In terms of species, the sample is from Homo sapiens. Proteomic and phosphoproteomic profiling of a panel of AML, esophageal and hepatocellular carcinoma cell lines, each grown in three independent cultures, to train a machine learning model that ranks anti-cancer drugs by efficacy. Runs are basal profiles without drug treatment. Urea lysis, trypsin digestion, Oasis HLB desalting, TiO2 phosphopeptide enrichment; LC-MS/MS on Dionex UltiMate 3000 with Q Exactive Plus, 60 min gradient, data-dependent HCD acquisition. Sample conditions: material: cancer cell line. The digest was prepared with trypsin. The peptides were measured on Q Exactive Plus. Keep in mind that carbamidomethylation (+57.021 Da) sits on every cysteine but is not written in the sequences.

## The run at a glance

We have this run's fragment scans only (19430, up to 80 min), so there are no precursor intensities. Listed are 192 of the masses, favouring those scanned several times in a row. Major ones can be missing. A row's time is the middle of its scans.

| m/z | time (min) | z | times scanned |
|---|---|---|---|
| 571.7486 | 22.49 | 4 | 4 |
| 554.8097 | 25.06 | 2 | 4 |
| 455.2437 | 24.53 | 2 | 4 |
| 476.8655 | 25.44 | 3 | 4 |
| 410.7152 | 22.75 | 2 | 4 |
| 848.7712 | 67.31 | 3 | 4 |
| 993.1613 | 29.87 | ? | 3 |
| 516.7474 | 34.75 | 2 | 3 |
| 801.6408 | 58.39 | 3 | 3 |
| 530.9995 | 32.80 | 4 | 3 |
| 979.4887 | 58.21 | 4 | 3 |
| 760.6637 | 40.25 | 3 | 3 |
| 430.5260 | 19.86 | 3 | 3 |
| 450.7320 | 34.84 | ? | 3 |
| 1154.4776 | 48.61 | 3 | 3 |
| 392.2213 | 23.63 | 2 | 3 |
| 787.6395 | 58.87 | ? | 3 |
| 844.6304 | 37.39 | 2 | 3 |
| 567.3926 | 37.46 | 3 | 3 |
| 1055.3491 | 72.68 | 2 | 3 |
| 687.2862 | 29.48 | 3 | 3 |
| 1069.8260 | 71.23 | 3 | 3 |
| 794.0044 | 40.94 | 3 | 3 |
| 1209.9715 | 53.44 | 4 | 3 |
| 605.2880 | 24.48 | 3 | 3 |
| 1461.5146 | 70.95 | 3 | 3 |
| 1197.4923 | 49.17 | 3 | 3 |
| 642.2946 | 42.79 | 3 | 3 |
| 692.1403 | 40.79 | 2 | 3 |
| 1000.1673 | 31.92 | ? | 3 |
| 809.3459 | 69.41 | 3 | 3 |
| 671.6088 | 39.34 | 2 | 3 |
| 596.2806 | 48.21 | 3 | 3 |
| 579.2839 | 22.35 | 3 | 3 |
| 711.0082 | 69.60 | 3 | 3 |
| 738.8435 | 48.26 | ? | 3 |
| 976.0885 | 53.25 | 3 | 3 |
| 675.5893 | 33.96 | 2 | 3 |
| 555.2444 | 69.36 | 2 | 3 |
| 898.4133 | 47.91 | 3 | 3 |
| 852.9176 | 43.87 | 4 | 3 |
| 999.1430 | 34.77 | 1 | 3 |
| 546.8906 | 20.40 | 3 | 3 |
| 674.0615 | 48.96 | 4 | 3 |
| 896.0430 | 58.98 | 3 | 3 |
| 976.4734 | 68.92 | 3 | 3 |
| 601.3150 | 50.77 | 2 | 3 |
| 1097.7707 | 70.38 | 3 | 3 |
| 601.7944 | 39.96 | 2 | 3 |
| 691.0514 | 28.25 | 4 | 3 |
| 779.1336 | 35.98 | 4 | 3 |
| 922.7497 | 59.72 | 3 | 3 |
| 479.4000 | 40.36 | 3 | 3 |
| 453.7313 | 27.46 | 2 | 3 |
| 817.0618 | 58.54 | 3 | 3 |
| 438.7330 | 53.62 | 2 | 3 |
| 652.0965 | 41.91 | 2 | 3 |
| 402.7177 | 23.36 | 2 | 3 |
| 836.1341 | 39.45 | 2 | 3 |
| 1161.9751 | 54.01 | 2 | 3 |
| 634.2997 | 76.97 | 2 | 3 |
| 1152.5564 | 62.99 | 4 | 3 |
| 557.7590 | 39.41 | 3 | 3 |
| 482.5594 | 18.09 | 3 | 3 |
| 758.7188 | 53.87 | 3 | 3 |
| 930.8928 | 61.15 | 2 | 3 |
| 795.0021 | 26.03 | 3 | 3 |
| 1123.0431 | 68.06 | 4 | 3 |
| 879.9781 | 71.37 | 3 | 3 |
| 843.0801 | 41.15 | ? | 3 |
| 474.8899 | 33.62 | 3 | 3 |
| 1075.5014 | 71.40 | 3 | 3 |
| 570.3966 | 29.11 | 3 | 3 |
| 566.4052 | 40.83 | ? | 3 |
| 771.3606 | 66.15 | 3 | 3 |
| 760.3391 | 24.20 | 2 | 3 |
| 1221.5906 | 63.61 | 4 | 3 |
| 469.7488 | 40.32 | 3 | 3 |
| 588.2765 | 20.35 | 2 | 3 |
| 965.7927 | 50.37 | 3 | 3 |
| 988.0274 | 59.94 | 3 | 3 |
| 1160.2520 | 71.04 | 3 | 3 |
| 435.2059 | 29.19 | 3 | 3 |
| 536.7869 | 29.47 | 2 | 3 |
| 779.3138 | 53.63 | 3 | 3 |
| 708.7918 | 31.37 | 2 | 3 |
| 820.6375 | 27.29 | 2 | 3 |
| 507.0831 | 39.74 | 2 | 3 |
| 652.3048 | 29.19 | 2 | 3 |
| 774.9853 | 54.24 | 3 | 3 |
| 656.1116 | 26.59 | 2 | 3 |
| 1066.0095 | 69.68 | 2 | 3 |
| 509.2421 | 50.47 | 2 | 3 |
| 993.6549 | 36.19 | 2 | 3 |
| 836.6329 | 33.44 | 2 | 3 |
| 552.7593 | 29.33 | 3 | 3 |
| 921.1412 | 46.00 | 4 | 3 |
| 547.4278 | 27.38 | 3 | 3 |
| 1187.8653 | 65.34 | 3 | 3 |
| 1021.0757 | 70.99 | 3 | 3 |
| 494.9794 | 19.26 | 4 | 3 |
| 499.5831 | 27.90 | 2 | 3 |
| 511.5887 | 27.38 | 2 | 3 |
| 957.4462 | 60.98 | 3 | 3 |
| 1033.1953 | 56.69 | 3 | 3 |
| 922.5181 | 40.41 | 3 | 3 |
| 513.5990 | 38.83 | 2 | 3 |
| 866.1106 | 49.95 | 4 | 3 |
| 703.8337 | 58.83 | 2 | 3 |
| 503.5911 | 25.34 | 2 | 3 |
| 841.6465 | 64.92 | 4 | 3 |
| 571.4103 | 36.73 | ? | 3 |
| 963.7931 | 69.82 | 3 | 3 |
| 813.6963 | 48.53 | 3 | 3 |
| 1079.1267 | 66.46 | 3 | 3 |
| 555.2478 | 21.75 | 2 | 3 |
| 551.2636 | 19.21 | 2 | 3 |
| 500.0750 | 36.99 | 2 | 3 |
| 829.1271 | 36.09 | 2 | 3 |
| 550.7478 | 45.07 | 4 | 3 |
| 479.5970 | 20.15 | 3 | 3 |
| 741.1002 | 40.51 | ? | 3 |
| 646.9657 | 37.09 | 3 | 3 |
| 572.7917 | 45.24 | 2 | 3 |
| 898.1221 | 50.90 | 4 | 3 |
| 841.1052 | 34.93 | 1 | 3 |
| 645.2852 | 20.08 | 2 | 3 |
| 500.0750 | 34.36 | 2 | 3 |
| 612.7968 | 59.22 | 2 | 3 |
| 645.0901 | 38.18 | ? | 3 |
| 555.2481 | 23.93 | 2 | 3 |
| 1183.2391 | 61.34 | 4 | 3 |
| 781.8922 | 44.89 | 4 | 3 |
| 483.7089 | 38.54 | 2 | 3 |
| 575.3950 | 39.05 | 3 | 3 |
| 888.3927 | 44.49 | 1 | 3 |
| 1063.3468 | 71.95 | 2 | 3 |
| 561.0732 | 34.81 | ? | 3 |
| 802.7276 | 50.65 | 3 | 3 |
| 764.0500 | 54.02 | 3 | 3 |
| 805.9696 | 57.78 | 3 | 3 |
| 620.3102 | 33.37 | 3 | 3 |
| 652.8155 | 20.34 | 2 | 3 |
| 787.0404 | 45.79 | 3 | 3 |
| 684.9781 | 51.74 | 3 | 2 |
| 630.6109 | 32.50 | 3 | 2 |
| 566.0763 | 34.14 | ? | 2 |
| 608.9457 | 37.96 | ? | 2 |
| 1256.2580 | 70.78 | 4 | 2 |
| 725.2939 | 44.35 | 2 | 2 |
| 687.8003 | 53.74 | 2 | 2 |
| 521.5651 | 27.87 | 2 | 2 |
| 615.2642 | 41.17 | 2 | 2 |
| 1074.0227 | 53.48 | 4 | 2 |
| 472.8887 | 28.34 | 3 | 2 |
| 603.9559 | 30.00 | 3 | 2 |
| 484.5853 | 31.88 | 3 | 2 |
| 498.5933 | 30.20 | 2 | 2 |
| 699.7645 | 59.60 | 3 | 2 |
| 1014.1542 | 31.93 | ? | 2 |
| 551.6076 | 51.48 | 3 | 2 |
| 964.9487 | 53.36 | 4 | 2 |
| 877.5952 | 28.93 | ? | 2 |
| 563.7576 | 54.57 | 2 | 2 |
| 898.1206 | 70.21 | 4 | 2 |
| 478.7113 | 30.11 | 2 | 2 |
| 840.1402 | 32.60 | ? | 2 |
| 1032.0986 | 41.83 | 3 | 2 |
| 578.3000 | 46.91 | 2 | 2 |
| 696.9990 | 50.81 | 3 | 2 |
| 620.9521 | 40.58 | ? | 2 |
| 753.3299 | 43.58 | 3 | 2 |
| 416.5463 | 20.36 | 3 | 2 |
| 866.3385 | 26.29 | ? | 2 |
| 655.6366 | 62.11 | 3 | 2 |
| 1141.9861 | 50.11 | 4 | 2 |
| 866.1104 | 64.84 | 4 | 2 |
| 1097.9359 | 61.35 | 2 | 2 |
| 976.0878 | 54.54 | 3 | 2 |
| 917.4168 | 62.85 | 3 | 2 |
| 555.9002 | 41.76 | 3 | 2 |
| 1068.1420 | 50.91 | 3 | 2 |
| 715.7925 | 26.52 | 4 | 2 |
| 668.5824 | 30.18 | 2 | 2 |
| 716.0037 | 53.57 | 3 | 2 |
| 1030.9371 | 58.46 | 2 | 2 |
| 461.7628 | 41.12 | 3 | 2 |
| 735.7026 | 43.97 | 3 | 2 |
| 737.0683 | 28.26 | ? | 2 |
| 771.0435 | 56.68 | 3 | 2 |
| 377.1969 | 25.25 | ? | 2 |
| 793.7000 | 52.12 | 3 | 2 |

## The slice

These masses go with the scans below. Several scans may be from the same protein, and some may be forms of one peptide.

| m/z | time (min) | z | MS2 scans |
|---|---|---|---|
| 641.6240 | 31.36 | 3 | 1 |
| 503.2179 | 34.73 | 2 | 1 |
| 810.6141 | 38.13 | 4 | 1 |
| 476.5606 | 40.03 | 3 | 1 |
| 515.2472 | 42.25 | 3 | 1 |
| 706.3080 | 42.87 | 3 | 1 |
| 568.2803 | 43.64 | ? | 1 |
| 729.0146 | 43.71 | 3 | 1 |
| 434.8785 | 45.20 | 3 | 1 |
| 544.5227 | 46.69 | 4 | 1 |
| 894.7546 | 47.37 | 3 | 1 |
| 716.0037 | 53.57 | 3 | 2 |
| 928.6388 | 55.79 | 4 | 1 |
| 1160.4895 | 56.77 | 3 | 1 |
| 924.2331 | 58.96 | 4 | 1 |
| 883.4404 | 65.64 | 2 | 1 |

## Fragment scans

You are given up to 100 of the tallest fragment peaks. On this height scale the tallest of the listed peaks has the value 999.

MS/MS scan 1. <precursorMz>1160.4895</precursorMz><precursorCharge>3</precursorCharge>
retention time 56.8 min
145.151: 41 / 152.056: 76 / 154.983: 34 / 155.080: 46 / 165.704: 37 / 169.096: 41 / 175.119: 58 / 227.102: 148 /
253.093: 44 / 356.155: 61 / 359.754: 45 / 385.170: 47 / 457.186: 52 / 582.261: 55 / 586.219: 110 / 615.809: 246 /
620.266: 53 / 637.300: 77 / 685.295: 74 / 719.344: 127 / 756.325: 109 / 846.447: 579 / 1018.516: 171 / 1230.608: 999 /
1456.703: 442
Fragment annotation: y1 (175.119), y7 (846.447), y11 (1230.608), y11^2+ (615.809), y13 (1456.703), b2 (253.093), b4 (457.186), b5 (586.219), b6 (685.295), b7 (756.325), b12-H3PO4^2+ (620.266), int PG (155.080), int PE (227.102), int PGSN (356.155), int PDAT (385.170)
Potential peptides:
  DHGFEVASTS(ph)PEDESPGSNPEPDATPFQEGLR, probability 50%
  DHGFEVASTSPEDES(ph)PGSNPEPDATPFQEGLR, probability 20%
  DHGFEVAS(ph)TSPEDESPGSNPEPDATPFQEGLR, probability 10%
  DHGFEVAST(ph)SPEDESPGSNPEPDATPFQEGLR, probability 5%
  something unlisted, probability 15%
Too few site-determining ions to place the modification firmly.
Source protein: Caspase-9 (CASP9, P55211)

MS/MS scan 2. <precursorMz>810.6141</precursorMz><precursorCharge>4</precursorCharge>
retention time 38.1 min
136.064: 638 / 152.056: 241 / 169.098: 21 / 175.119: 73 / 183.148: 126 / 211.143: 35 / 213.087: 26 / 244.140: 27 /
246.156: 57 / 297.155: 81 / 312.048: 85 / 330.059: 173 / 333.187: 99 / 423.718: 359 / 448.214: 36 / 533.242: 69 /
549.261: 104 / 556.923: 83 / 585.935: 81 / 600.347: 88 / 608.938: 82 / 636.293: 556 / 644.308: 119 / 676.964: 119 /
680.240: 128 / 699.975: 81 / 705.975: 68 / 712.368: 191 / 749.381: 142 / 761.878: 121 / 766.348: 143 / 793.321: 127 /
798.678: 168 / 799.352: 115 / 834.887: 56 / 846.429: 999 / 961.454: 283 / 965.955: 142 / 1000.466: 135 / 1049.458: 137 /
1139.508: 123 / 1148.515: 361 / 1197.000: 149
Fragment annotation: y1 (175.119), y3 (333.187), y4 (448.214), y5 (549.261), y6 (636.293), y7 (749.381), y8 (846.429), y8^2+ (423.718), y9 (961.454), b2 (244.140), b15^3+ (533.242), b16^2+ (834.887), b16^3+ (556.923), b17^3+ (585.935), b20^3+ (676.964), b21^3+ (705.975), b23^3+ (798.678), b6-H2O (680.240), b20-H3PO4^2+ (965.955), b21-H2O^2+ (1049.458), b23-H3PO4^2+ (1148.515), int PL-CO (183.148), int PL (211.143), int DP (213.087)
Potential peptides:
  RSS(ph)EASPLGAGRPHNASSADSYDPISTDASR, probability 55%
  RSSEAS(ph)PLGAGRPHNASSADSYDPISTDASR, probability 25%
  RS(ph)SEASPLGAGRPHNASSADSYDPISTDASR, probability 10%
Too few site-determining ions to place the modification firmly.
Source protein: Zinc finger protein GLI2 (GLI2, P10070)

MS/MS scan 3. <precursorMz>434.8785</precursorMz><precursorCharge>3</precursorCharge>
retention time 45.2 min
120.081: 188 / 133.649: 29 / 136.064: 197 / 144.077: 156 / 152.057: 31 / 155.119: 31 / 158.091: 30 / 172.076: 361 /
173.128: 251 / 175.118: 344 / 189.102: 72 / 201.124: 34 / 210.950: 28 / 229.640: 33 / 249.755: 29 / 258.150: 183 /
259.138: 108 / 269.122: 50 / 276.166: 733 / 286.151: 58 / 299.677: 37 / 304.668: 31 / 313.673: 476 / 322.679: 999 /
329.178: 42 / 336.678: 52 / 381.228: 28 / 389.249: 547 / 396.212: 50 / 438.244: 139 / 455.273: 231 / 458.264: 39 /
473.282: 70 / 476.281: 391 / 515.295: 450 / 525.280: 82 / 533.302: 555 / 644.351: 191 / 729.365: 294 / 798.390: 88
Fragment annotation: y1 (175.118), y2 (276.166), y3 (389.249), y4 (476.281), y5 (533.302), b2 (286.151), y1-NH3 (158.091), y2-NH3 (259.138), y4-H2O^2+ (229.640), y5-H2O (515.295), y5-H2O^2+ (258.150), b2-NH3 (269.122), b4-H2O (438.244), b5-H3PO4 (525.280), b6-H3PO4^2+ (336.678), b7-H3PO4 (729.365), int SI-CO (173.128), int SI (201.124), imm(F) (120.081)
Potential peptides:
  ERLGS(ph)FGSITR, probability 99%
Source protein: Filamin-C (FLNC, Q14315)

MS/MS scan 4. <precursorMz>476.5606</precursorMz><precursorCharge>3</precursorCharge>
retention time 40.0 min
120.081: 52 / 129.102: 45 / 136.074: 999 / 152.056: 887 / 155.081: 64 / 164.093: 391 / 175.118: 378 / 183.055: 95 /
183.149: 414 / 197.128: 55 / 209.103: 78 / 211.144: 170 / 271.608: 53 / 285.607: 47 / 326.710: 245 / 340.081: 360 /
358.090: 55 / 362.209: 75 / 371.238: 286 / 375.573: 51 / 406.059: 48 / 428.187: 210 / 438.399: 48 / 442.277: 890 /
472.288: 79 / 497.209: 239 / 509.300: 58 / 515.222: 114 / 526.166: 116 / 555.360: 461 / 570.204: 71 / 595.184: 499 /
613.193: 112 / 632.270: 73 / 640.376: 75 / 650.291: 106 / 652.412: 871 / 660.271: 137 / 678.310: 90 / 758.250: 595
Fragment annotation: y1 (175.118), y3 (371.238), y4 (442.277), y5 (555.360), y6 (652.412), y6^2+ (326.710), b4 (526.166), b5 (613.193), b4-H3PO4 (428.187), b5-H3PO4 (515.222), b5-H2O (595.184), b6-H2O (758.250), int PL-CO (183.149), int PV (197.128), int PL (211.144), imm(Y) (136.074)
Potential peptides:
  RS(ph)SDSYPLAPVR, probability 60%
  RSS(ph)DSYPLAPVR, probability 35%
Too few site-determining ions to place the modification firmly.
Source protein: Rho GTPase-activating protein 29 (ARHGAP29, Q52LW3)

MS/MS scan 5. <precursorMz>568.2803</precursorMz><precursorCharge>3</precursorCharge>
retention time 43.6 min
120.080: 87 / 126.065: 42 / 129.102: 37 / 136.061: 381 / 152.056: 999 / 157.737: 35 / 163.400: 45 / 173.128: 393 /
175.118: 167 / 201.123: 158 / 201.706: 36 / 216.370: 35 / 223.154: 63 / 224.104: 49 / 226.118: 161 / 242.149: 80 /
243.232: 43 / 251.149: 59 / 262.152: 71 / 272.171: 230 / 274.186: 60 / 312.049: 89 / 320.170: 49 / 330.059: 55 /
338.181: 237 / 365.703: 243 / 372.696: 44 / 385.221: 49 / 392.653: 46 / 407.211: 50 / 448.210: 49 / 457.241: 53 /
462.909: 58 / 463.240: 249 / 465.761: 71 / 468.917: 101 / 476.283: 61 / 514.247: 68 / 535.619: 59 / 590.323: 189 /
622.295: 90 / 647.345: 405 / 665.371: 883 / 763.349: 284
Fragment annotation: y1 (175.118), y2 (262.152), y4 (476.283), y5 (590.323), y6 (647.345), b2 (201.123), b3 (338.181), y8-H3PO4^2+ (407.211), b3-H2O (320.170), a2 (173.128), p-H3PO4^3+ (535.619)
Potential peptides:
  SLHINNIS(ph)PGNTISR, probability 99%
Source protein: Ras and EF-hand domain-containing protein (RASEF, Q8IZ41)

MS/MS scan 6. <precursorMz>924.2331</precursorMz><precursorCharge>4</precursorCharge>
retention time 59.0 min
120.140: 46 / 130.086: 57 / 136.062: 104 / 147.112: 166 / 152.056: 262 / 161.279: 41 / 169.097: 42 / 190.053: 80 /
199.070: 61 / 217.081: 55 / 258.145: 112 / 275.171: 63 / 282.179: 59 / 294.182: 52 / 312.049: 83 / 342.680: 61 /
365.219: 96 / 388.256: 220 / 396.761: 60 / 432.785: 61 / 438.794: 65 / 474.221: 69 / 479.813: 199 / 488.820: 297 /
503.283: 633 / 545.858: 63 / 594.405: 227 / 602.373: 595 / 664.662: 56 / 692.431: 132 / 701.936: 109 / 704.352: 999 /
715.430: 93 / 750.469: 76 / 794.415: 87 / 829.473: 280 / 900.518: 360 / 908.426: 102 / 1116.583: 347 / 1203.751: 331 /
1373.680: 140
Fragment annotation: y1 (147.112), y2 (275.171), y3 (388.256), y4 (503.283), y6 (715.430), y7 (829.473), y8 (900.518), y10 (1116.583), y13 (1373.680), b5 (594.405), b9^2+ (488.820), b11 (1203.751), b11^2+ (602.373), y1-NH3 (130.086), y2-NH3 (258.145), b9-H2O^2+ (479.813), b13-H2O^2+ (692.431), int PA (169.097), int SE-H2O (199.070), int SE (217.081), int LPA (282.179)
Potential peptides:
  RKPVLPALTINPTIAEGPS(ph)PTSEGASEANLVDLQK, probability 50%
  RKPVLPALTINPT(ph)IAEGPSPTSEGASEANLVDLQK, probability 25%
  RKPVLPALTINPTIAEGPSPTS(ph)EGASEANLVDLQK, probability 5%
  something unlisted, probability 20%
Too few site-determining ions to place the modification firmly.
Source protein: Dual specificity mitogen-activated protein kinase kinase 2 (MAP2K2, P36507)

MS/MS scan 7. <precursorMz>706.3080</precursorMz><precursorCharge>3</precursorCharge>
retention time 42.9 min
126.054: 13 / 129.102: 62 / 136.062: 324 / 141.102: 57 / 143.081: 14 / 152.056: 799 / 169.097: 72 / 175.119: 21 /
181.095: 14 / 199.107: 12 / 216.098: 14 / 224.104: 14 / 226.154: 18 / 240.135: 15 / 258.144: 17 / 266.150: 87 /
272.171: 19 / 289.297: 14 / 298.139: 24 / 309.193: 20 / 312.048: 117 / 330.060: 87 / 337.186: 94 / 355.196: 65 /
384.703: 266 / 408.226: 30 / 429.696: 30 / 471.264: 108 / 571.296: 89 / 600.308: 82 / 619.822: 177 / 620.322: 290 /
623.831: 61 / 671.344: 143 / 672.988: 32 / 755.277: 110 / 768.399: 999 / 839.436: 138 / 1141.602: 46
Fragment annotation: y1 (175.119), y2 (272.171), y4 (471.264), y5 (600.308), y6 (671.344), y7 (768.399), y7^2+ (384.703), y8 (839.436), y13^2+ (623.831), b3-H3PO4 (224.104), int PA-CO (141.102), int AA (143.081), int PA (169.097), int PT-H2O (181.095), int PT (199.107), int PAA (240.135), int PPA (266.150), int PAE (298.139), int PPAA (337.186), int PPAAA (408.226)
Potential peptides:
  GPS(ph)PSS(ph)PTPPAAAAPAEQAPR, probability 25%
  GPS(ph)PSSPT(ph)PPAAAAPAEQAPR, probability 25%
  GPSPSS(ph)PT(ph)PPAAAAPAEQAPR, probability 20%
  GPS(ph)PS(ph)SPTPPAAAAPAEQAPR, probability 5%
  something unlisted, probability 25%
Too few site-determining ions to place the modification firmly.
Source protein: Glucocorticoid-induced transcript 1 protein (GLCCI1, Q86VQ1), if the peptide is right

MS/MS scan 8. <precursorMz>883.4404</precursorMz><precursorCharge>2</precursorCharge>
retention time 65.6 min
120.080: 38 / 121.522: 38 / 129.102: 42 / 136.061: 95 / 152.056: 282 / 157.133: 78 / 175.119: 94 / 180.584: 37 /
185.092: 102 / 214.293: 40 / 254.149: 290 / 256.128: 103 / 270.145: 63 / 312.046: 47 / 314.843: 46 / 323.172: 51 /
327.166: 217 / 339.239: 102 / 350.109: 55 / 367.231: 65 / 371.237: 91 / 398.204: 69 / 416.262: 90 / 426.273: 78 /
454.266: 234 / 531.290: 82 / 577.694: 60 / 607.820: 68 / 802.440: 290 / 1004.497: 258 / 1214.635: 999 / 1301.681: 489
Fragment annotation: y1 (175.119), y3 (416.262), y4 (531.290), y7 (802.440), y9 (1004.497), y11 (1214.635), y11^2+ (607.820), y12 (1301.681), b3-H3PO4 (254.149), b4-H3PO4 (367.231), b5-H3PO4 (454.266), a2 (157.133), int SP (185.092)
Potential peptides:
  ALS(ph)ISPLSDASLDLQR, probability 85%
  ALSIS(ph)PLSDASLDLQR, probability 10%
Too few site-determining ions to place the modification firmly.
Source protein: Zinc finger protein GLI2 (GLI2, P10070)

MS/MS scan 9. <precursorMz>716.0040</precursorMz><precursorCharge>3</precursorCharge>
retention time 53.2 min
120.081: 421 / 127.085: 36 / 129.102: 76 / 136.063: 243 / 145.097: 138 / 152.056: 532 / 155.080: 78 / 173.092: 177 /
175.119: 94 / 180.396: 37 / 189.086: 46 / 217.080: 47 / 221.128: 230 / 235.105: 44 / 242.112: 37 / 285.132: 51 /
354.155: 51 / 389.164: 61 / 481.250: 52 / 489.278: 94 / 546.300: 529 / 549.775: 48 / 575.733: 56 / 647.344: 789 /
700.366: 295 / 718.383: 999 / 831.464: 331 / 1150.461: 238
Fragment annotation: y1 (175.119), y4 (489.278), y5 (546.300), y6 (647.344), y7 (718.383), y8 (831.464), b2 (173.092), b4 (389.164), y7-H2O (700.366), b2-H2O (155.080), b3-H2O (242.112), b10-H2O (1150.461), b10-H2O^2+ (575.733), a2 (145.097), int TS (189.086), int SE (217.080), int SF (235.105), int FH (285.132), imm(F) (120.081)
Potential peptides:
  ATSEIFHS(ph)QSFLATGSNLR, probability 60%
  ATSEIFHSQS(ph)FLATGSNLR, probability 25%
  something unlisted, probability 15%
Too few site-determining ions to place the modification firmly.
Source protein: Septin-10 (SEPTIN10, Q9P0V9)

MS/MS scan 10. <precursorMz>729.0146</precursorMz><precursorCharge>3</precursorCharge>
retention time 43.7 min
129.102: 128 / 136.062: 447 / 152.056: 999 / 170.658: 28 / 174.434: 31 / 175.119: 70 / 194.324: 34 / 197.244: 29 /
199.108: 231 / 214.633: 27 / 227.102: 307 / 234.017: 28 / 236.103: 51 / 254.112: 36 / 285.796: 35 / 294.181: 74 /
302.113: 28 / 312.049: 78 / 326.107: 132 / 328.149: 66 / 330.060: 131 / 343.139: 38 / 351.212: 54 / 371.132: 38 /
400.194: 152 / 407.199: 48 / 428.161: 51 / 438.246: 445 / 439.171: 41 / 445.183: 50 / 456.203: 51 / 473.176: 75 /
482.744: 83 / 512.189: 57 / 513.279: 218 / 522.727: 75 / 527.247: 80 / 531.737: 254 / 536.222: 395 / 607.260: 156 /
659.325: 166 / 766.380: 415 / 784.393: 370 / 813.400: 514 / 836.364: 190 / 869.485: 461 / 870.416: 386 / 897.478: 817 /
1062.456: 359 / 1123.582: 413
Fragment annotation: y3 (439.171), y4 (536.222), y5 (607.260), y7 (836.364), y9 (1062.456), y9^2+ (531.737), b3 (400.194), b4 (513.279), b7 (784.393), b8 (897.478), b10 (1123.582), y4-H3PO4 (438.246), y9-H3PO4^2+ (482.744), y9-H2O^2+ (522.727), b7-H2O (766.380), a8 (869.485), int PE-CO (199.108), int PE (227.102), int PET (328.149), int PPR (351.212), int PETQA (527.247)
Potential peptides:
  RQDLPSSLPEPETQAPPRS(ph), probability 99%
Source protein: Protein phosphatase 1F (PPM1F, P49593)

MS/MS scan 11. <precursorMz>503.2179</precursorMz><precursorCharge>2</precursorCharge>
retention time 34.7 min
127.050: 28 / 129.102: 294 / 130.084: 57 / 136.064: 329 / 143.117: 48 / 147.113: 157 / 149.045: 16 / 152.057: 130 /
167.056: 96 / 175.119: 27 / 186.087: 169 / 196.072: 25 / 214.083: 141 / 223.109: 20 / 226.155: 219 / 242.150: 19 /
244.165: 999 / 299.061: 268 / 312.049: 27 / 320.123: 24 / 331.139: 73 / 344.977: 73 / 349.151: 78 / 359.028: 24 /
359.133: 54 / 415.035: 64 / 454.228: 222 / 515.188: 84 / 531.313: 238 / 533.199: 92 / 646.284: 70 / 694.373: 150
Fragment annotation: y1 (147.113), y2 (244.165), y5 (531.313), y6 (694.373), y1-H2O (129.102), y1-NH3 (130.084), y2-H2O (226.155), b2-H3PO4 (127.050), b3-H3PO4 (214.083), p-H3PO4^2+ (454.228)
Potential peptides:
  GS(ph)SYSSIPK, probability 85%
  GSS(ph)YSSIPK, probability 15%
Too few site-determining ions to place the modification firmly.
Source protein: Filamin-C (FLNC, Q14315)

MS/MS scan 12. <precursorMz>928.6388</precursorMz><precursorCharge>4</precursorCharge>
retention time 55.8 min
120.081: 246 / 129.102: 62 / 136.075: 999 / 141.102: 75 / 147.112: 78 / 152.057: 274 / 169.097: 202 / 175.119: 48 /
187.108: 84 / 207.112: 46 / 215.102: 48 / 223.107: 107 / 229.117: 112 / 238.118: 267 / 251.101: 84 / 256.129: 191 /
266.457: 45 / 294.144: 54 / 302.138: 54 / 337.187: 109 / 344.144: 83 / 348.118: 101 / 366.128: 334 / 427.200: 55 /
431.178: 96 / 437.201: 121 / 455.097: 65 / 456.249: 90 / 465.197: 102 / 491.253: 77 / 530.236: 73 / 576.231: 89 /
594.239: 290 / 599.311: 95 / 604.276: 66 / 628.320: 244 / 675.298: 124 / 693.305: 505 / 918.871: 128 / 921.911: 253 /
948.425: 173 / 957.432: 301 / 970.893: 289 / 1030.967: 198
Fragment annotation: y1 (147.112), b2 (251.101), b3 (366.128), b4 (465.197), b5 (594.239), b6 (693.305), b9 (948.425), y1-H2O (129.102), y5-H3PO4 (628.320), y17-H3PO4^2+ (970.893), b3-H2O (348.118), b5-H2O (576.231), b6-H2O (675.298), a2 (223.107), a4 (437.201), int PA-CO (141.102), int PA (169.097), int SV (187.108), int DV (215.102), int VE (229.117), int PAS-H2O (238.118), int PAS (256.129), int DVE (344.144), int SDVE (431.178), imm(F) (120.081), imm(Y) (136.075)
Potential peptides:
  YSDVEVPASVTGYSFASDGDSGTCS(ph)PLRHS(ph)FQK, probability 40%
  YSDVEVPASVTGYSFASDGDS(ph)GTCSPLRHS(ph)FQK, probability 15%
  YSDVEVPASVTGYSFASDGDS(ph)GTCS(ph)PLRHSFQK, probability 10%
  YSDVEVPASVTGYSFAS(ph)DGDSGTCSPLRHS(ph)FQK, probability 5%
  something unlisted, probability 30%
Too few site-determining ions to place the modification firmly.
Source protein: Alpha-adducin (ADD1, P35611), if the peptide is right

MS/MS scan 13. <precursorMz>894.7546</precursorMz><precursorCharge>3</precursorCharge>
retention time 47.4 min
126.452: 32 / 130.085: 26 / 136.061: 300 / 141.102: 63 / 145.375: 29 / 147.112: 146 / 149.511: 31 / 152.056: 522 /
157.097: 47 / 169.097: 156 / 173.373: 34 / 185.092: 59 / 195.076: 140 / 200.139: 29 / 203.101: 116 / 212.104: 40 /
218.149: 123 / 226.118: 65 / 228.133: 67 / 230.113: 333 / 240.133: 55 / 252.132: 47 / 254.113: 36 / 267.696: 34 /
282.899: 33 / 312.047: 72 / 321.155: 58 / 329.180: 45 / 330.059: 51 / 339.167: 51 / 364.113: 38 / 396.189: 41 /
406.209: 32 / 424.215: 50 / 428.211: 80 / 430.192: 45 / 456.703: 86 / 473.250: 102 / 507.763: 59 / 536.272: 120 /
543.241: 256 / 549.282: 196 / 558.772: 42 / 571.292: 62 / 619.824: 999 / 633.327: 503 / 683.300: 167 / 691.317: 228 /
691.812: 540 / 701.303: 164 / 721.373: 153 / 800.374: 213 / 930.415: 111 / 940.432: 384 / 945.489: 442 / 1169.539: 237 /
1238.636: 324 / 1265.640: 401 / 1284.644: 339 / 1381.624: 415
Fragment annotation: b8 (945.489), b8^2+ (473.250)
Potential peptides:
  HPWPTNVLLYGS(ph)LVS(ph)AGDALQQR, probability 25%
  TQPSSGVDSAVGTLPAT(ph)SPQSTSVQAK as its M+1 isotope, probability 25%
  something unlisted, probability 50%
Source protein: Mpv17-like protein (MPV17L, Q2QL34), if the peptide is right

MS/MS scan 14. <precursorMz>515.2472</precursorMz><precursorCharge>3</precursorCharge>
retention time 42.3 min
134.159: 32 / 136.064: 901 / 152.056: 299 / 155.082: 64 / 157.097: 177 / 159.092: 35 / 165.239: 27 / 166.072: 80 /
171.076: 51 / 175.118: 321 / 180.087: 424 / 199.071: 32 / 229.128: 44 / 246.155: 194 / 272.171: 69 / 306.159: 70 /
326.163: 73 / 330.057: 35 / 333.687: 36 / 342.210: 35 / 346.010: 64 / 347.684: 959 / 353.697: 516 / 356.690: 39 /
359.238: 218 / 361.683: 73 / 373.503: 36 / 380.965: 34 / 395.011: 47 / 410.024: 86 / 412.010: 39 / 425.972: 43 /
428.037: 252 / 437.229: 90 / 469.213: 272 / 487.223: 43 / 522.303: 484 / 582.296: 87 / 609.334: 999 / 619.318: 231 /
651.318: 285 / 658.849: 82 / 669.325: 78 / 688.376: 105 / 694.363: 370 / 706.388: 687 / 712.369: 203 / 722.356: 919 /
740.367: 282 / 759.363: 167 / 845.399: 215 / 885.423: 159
Fragment annotation: y1 (175.118), y2 (246.155), y3 (359.238), y4 (522.303), y5 (609.334), y6 (706.388), y6^2+ (353.697), b4 (487.223), y2-NH3 (229.128), y3-NH3 (342.210), y6-H2O (688.376), y12-H3PO4^2+ (658.849), b2-H2O (199.071), b4-H2O (469.213), b5-H2O (582.296), b6-H3PO4 (669.325), b7-H3PO4 (740.367)
Potential peptides:
  ESNRLS(ph)APSYLAR, probability 85%
  ES(ph)NRLSAPSYLAR, probability 10%
Too few site-determining ions to place the modification firmly.
Source protein: Protein salvador homolog 1 (SAV1, Q9H4B6)

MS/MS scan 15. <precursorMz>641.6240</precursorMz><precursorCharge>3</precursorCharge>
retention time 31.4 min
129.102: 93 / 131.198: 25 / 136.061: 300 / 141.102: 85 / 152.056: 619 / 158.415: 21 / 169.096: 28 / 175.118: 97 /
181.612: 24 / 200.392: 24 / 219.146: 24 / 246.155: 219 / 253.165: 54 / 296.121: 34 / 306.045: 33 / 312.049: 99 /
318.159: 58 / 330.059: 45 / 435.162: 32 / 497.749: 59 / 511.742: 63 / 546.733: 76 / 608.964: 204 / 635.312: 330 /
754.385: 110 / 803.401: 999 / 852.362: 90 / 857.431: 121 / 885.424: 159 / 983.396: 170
Fragment annotation: y1 (175.118), y2 (246.155), y5 (635.312), y5^2+ (318.159), y7 (803.401), b7 (852.362), b8 (983.396), b2-NH3 (253.165), b7-H3PO4 (754.385), b8-H3PO4 (885.424), b9-H3PO4^2+ (511.742), p-H3PO4^3+ (608.964), int PA-CO (141.102), int PA (169.096)
Potential peptides:
  LRSS(ph)AEQMHPAPYEAR, probability 50%
  LRS(ph)SAEQMHPAPYEAR, probability 40%
Too few site-determining ions to place the modification firmly.
Source protein: RalBP1-associated Eps domain-containing protein 2 (REPS2, Q8NFH8)

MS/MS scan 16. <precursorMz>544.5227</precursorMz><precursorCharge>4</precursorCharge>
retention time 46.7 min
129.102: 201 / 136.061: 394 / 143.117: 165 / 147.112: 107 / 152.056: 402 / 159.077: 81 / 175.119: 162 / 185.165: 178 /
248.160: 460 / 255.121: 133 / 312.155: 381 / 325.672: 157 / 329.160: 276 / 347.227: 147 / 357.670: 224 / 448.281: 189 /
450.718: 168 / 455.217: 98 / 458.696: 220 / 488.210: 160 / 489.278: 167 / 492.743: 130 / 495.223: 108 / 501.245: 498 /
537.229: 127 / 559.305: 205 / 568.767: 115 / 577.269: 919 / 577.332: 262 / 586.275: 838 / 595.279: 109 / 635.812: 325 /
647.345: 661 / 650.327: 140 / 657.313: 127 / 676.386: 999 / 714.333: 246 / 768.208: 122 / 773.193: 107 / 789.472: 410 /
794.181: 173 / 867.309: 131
Fragment annotation: y1 (147.112), y2 (248.160), y3 (347.227), y6 (676.386), y7 (789.472), y1-H2O (129.102), y5-H2O (559.305), b9-H3PO4^2+ (450.718), b10-H3PO4^2+ (501.245), b12-H3PO4^2+ (595.279)
Potential peptides:
  LS(ph)GGHSLHETSTVLVETVTK, probability 50%
  LSGGHS(ph)LHETSTVLVETVTK, probability 30%
  something unlisted, probability 20%
Too few site-determining ions to place the modification firmly.
Source protein: Filamin-C (FLNC, Q14315), if the peptide is right

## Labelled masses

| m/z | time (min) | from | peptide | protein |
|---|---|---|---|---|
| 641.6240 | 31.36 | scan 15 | LRSS(ph)AEQMHPAPYEAR (site uncertain) | REPS2 |
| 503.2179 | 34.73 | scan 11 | GS(ph)SYSSIPK (site uncertain) | FLNC |
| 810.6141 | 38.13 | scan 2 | RSS(ph)EASPLGAGRPHNASSADSYDPISTDASR (site uncertain) | GLI2 |
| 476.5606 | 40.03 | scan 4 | RS(ph)SDSYPLAPVR (site uncertain) | ARHGAP29 |
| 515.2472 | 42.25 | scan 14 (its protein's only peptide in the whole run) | ESNRLS(ph)APSYLAR (site uncertain) | SAV1 (rests on one peptide) |
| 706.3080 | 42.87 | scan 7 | GPS(ph)PSS(ph)PTPPAAAAPAEQAPR (only a guess) | GLCCI1, if the peptide is right |
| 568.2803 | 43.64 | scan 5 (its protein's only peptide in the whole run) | SLHINNIS(ph)PGNTISR | RASEF (rests on one peptide) |
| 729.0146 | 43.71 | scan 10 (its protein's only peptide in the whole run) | RQDLPSSLPEPETQAPPRS(ph) | PPM1F (rests on one peptide) |
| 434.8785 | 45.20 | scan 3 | ERLGS(ph)FGSITR | FLNC |
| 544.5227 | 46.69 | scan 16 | LS(ph)GGHSLHETSTVLVETVTK (uncertain) | FLNC, if the peptide is right |
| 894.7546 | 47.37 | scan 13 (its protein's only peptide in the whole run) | HPWPTNVLLYGS(ph)LVS(ph)AGDALQQR (only a guess) | MPV17L, if the peptide is right (rests on one peptide) |
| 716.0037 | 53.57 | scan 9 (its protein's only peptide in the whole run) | ATSEIFHS(ph)QSFLATGSNLR (site uncertain) | SEPTIN10 (rests on one peptide) |
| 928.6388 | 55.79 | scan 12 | YSDVEVPASVTGYSFASDGDSGTCS(ph)PLRHS(ph)FQK (only a guess) | ADD1, if the peptide is right |
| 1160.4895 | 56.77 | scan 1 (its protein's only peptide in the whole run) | DHGFEVASTS(ph)PEDESPGSNPEPDATPFQEGLR (site uncertain) | CASP9 (rests on one peptide) |
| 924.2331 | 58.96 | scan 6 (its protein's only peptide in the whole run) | RKPVLPALTINPTIAEGPS(ph)PTSEGASEANLVDLQK (site uncertain) | MAP2K2 (rests on one peptide) |
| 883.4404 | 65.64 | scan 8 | ALS(ph)ISPLSDASLDLQR (site uncertain) | GLI2 |

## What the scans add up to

- Scans 2 and 8: 2 peptides of Zinc finger protein GLI2 (GLI2, P10070). These scans cover residues 232-247 and 834-864 of its 1586 residues.
- Scans 3 and 11: 2 peptides of Filamin-C (FLNC, Q14315). These scans cover residues 2229-2239 and 2622-2630 of its 2725 residues. Scan 16 may belong here too.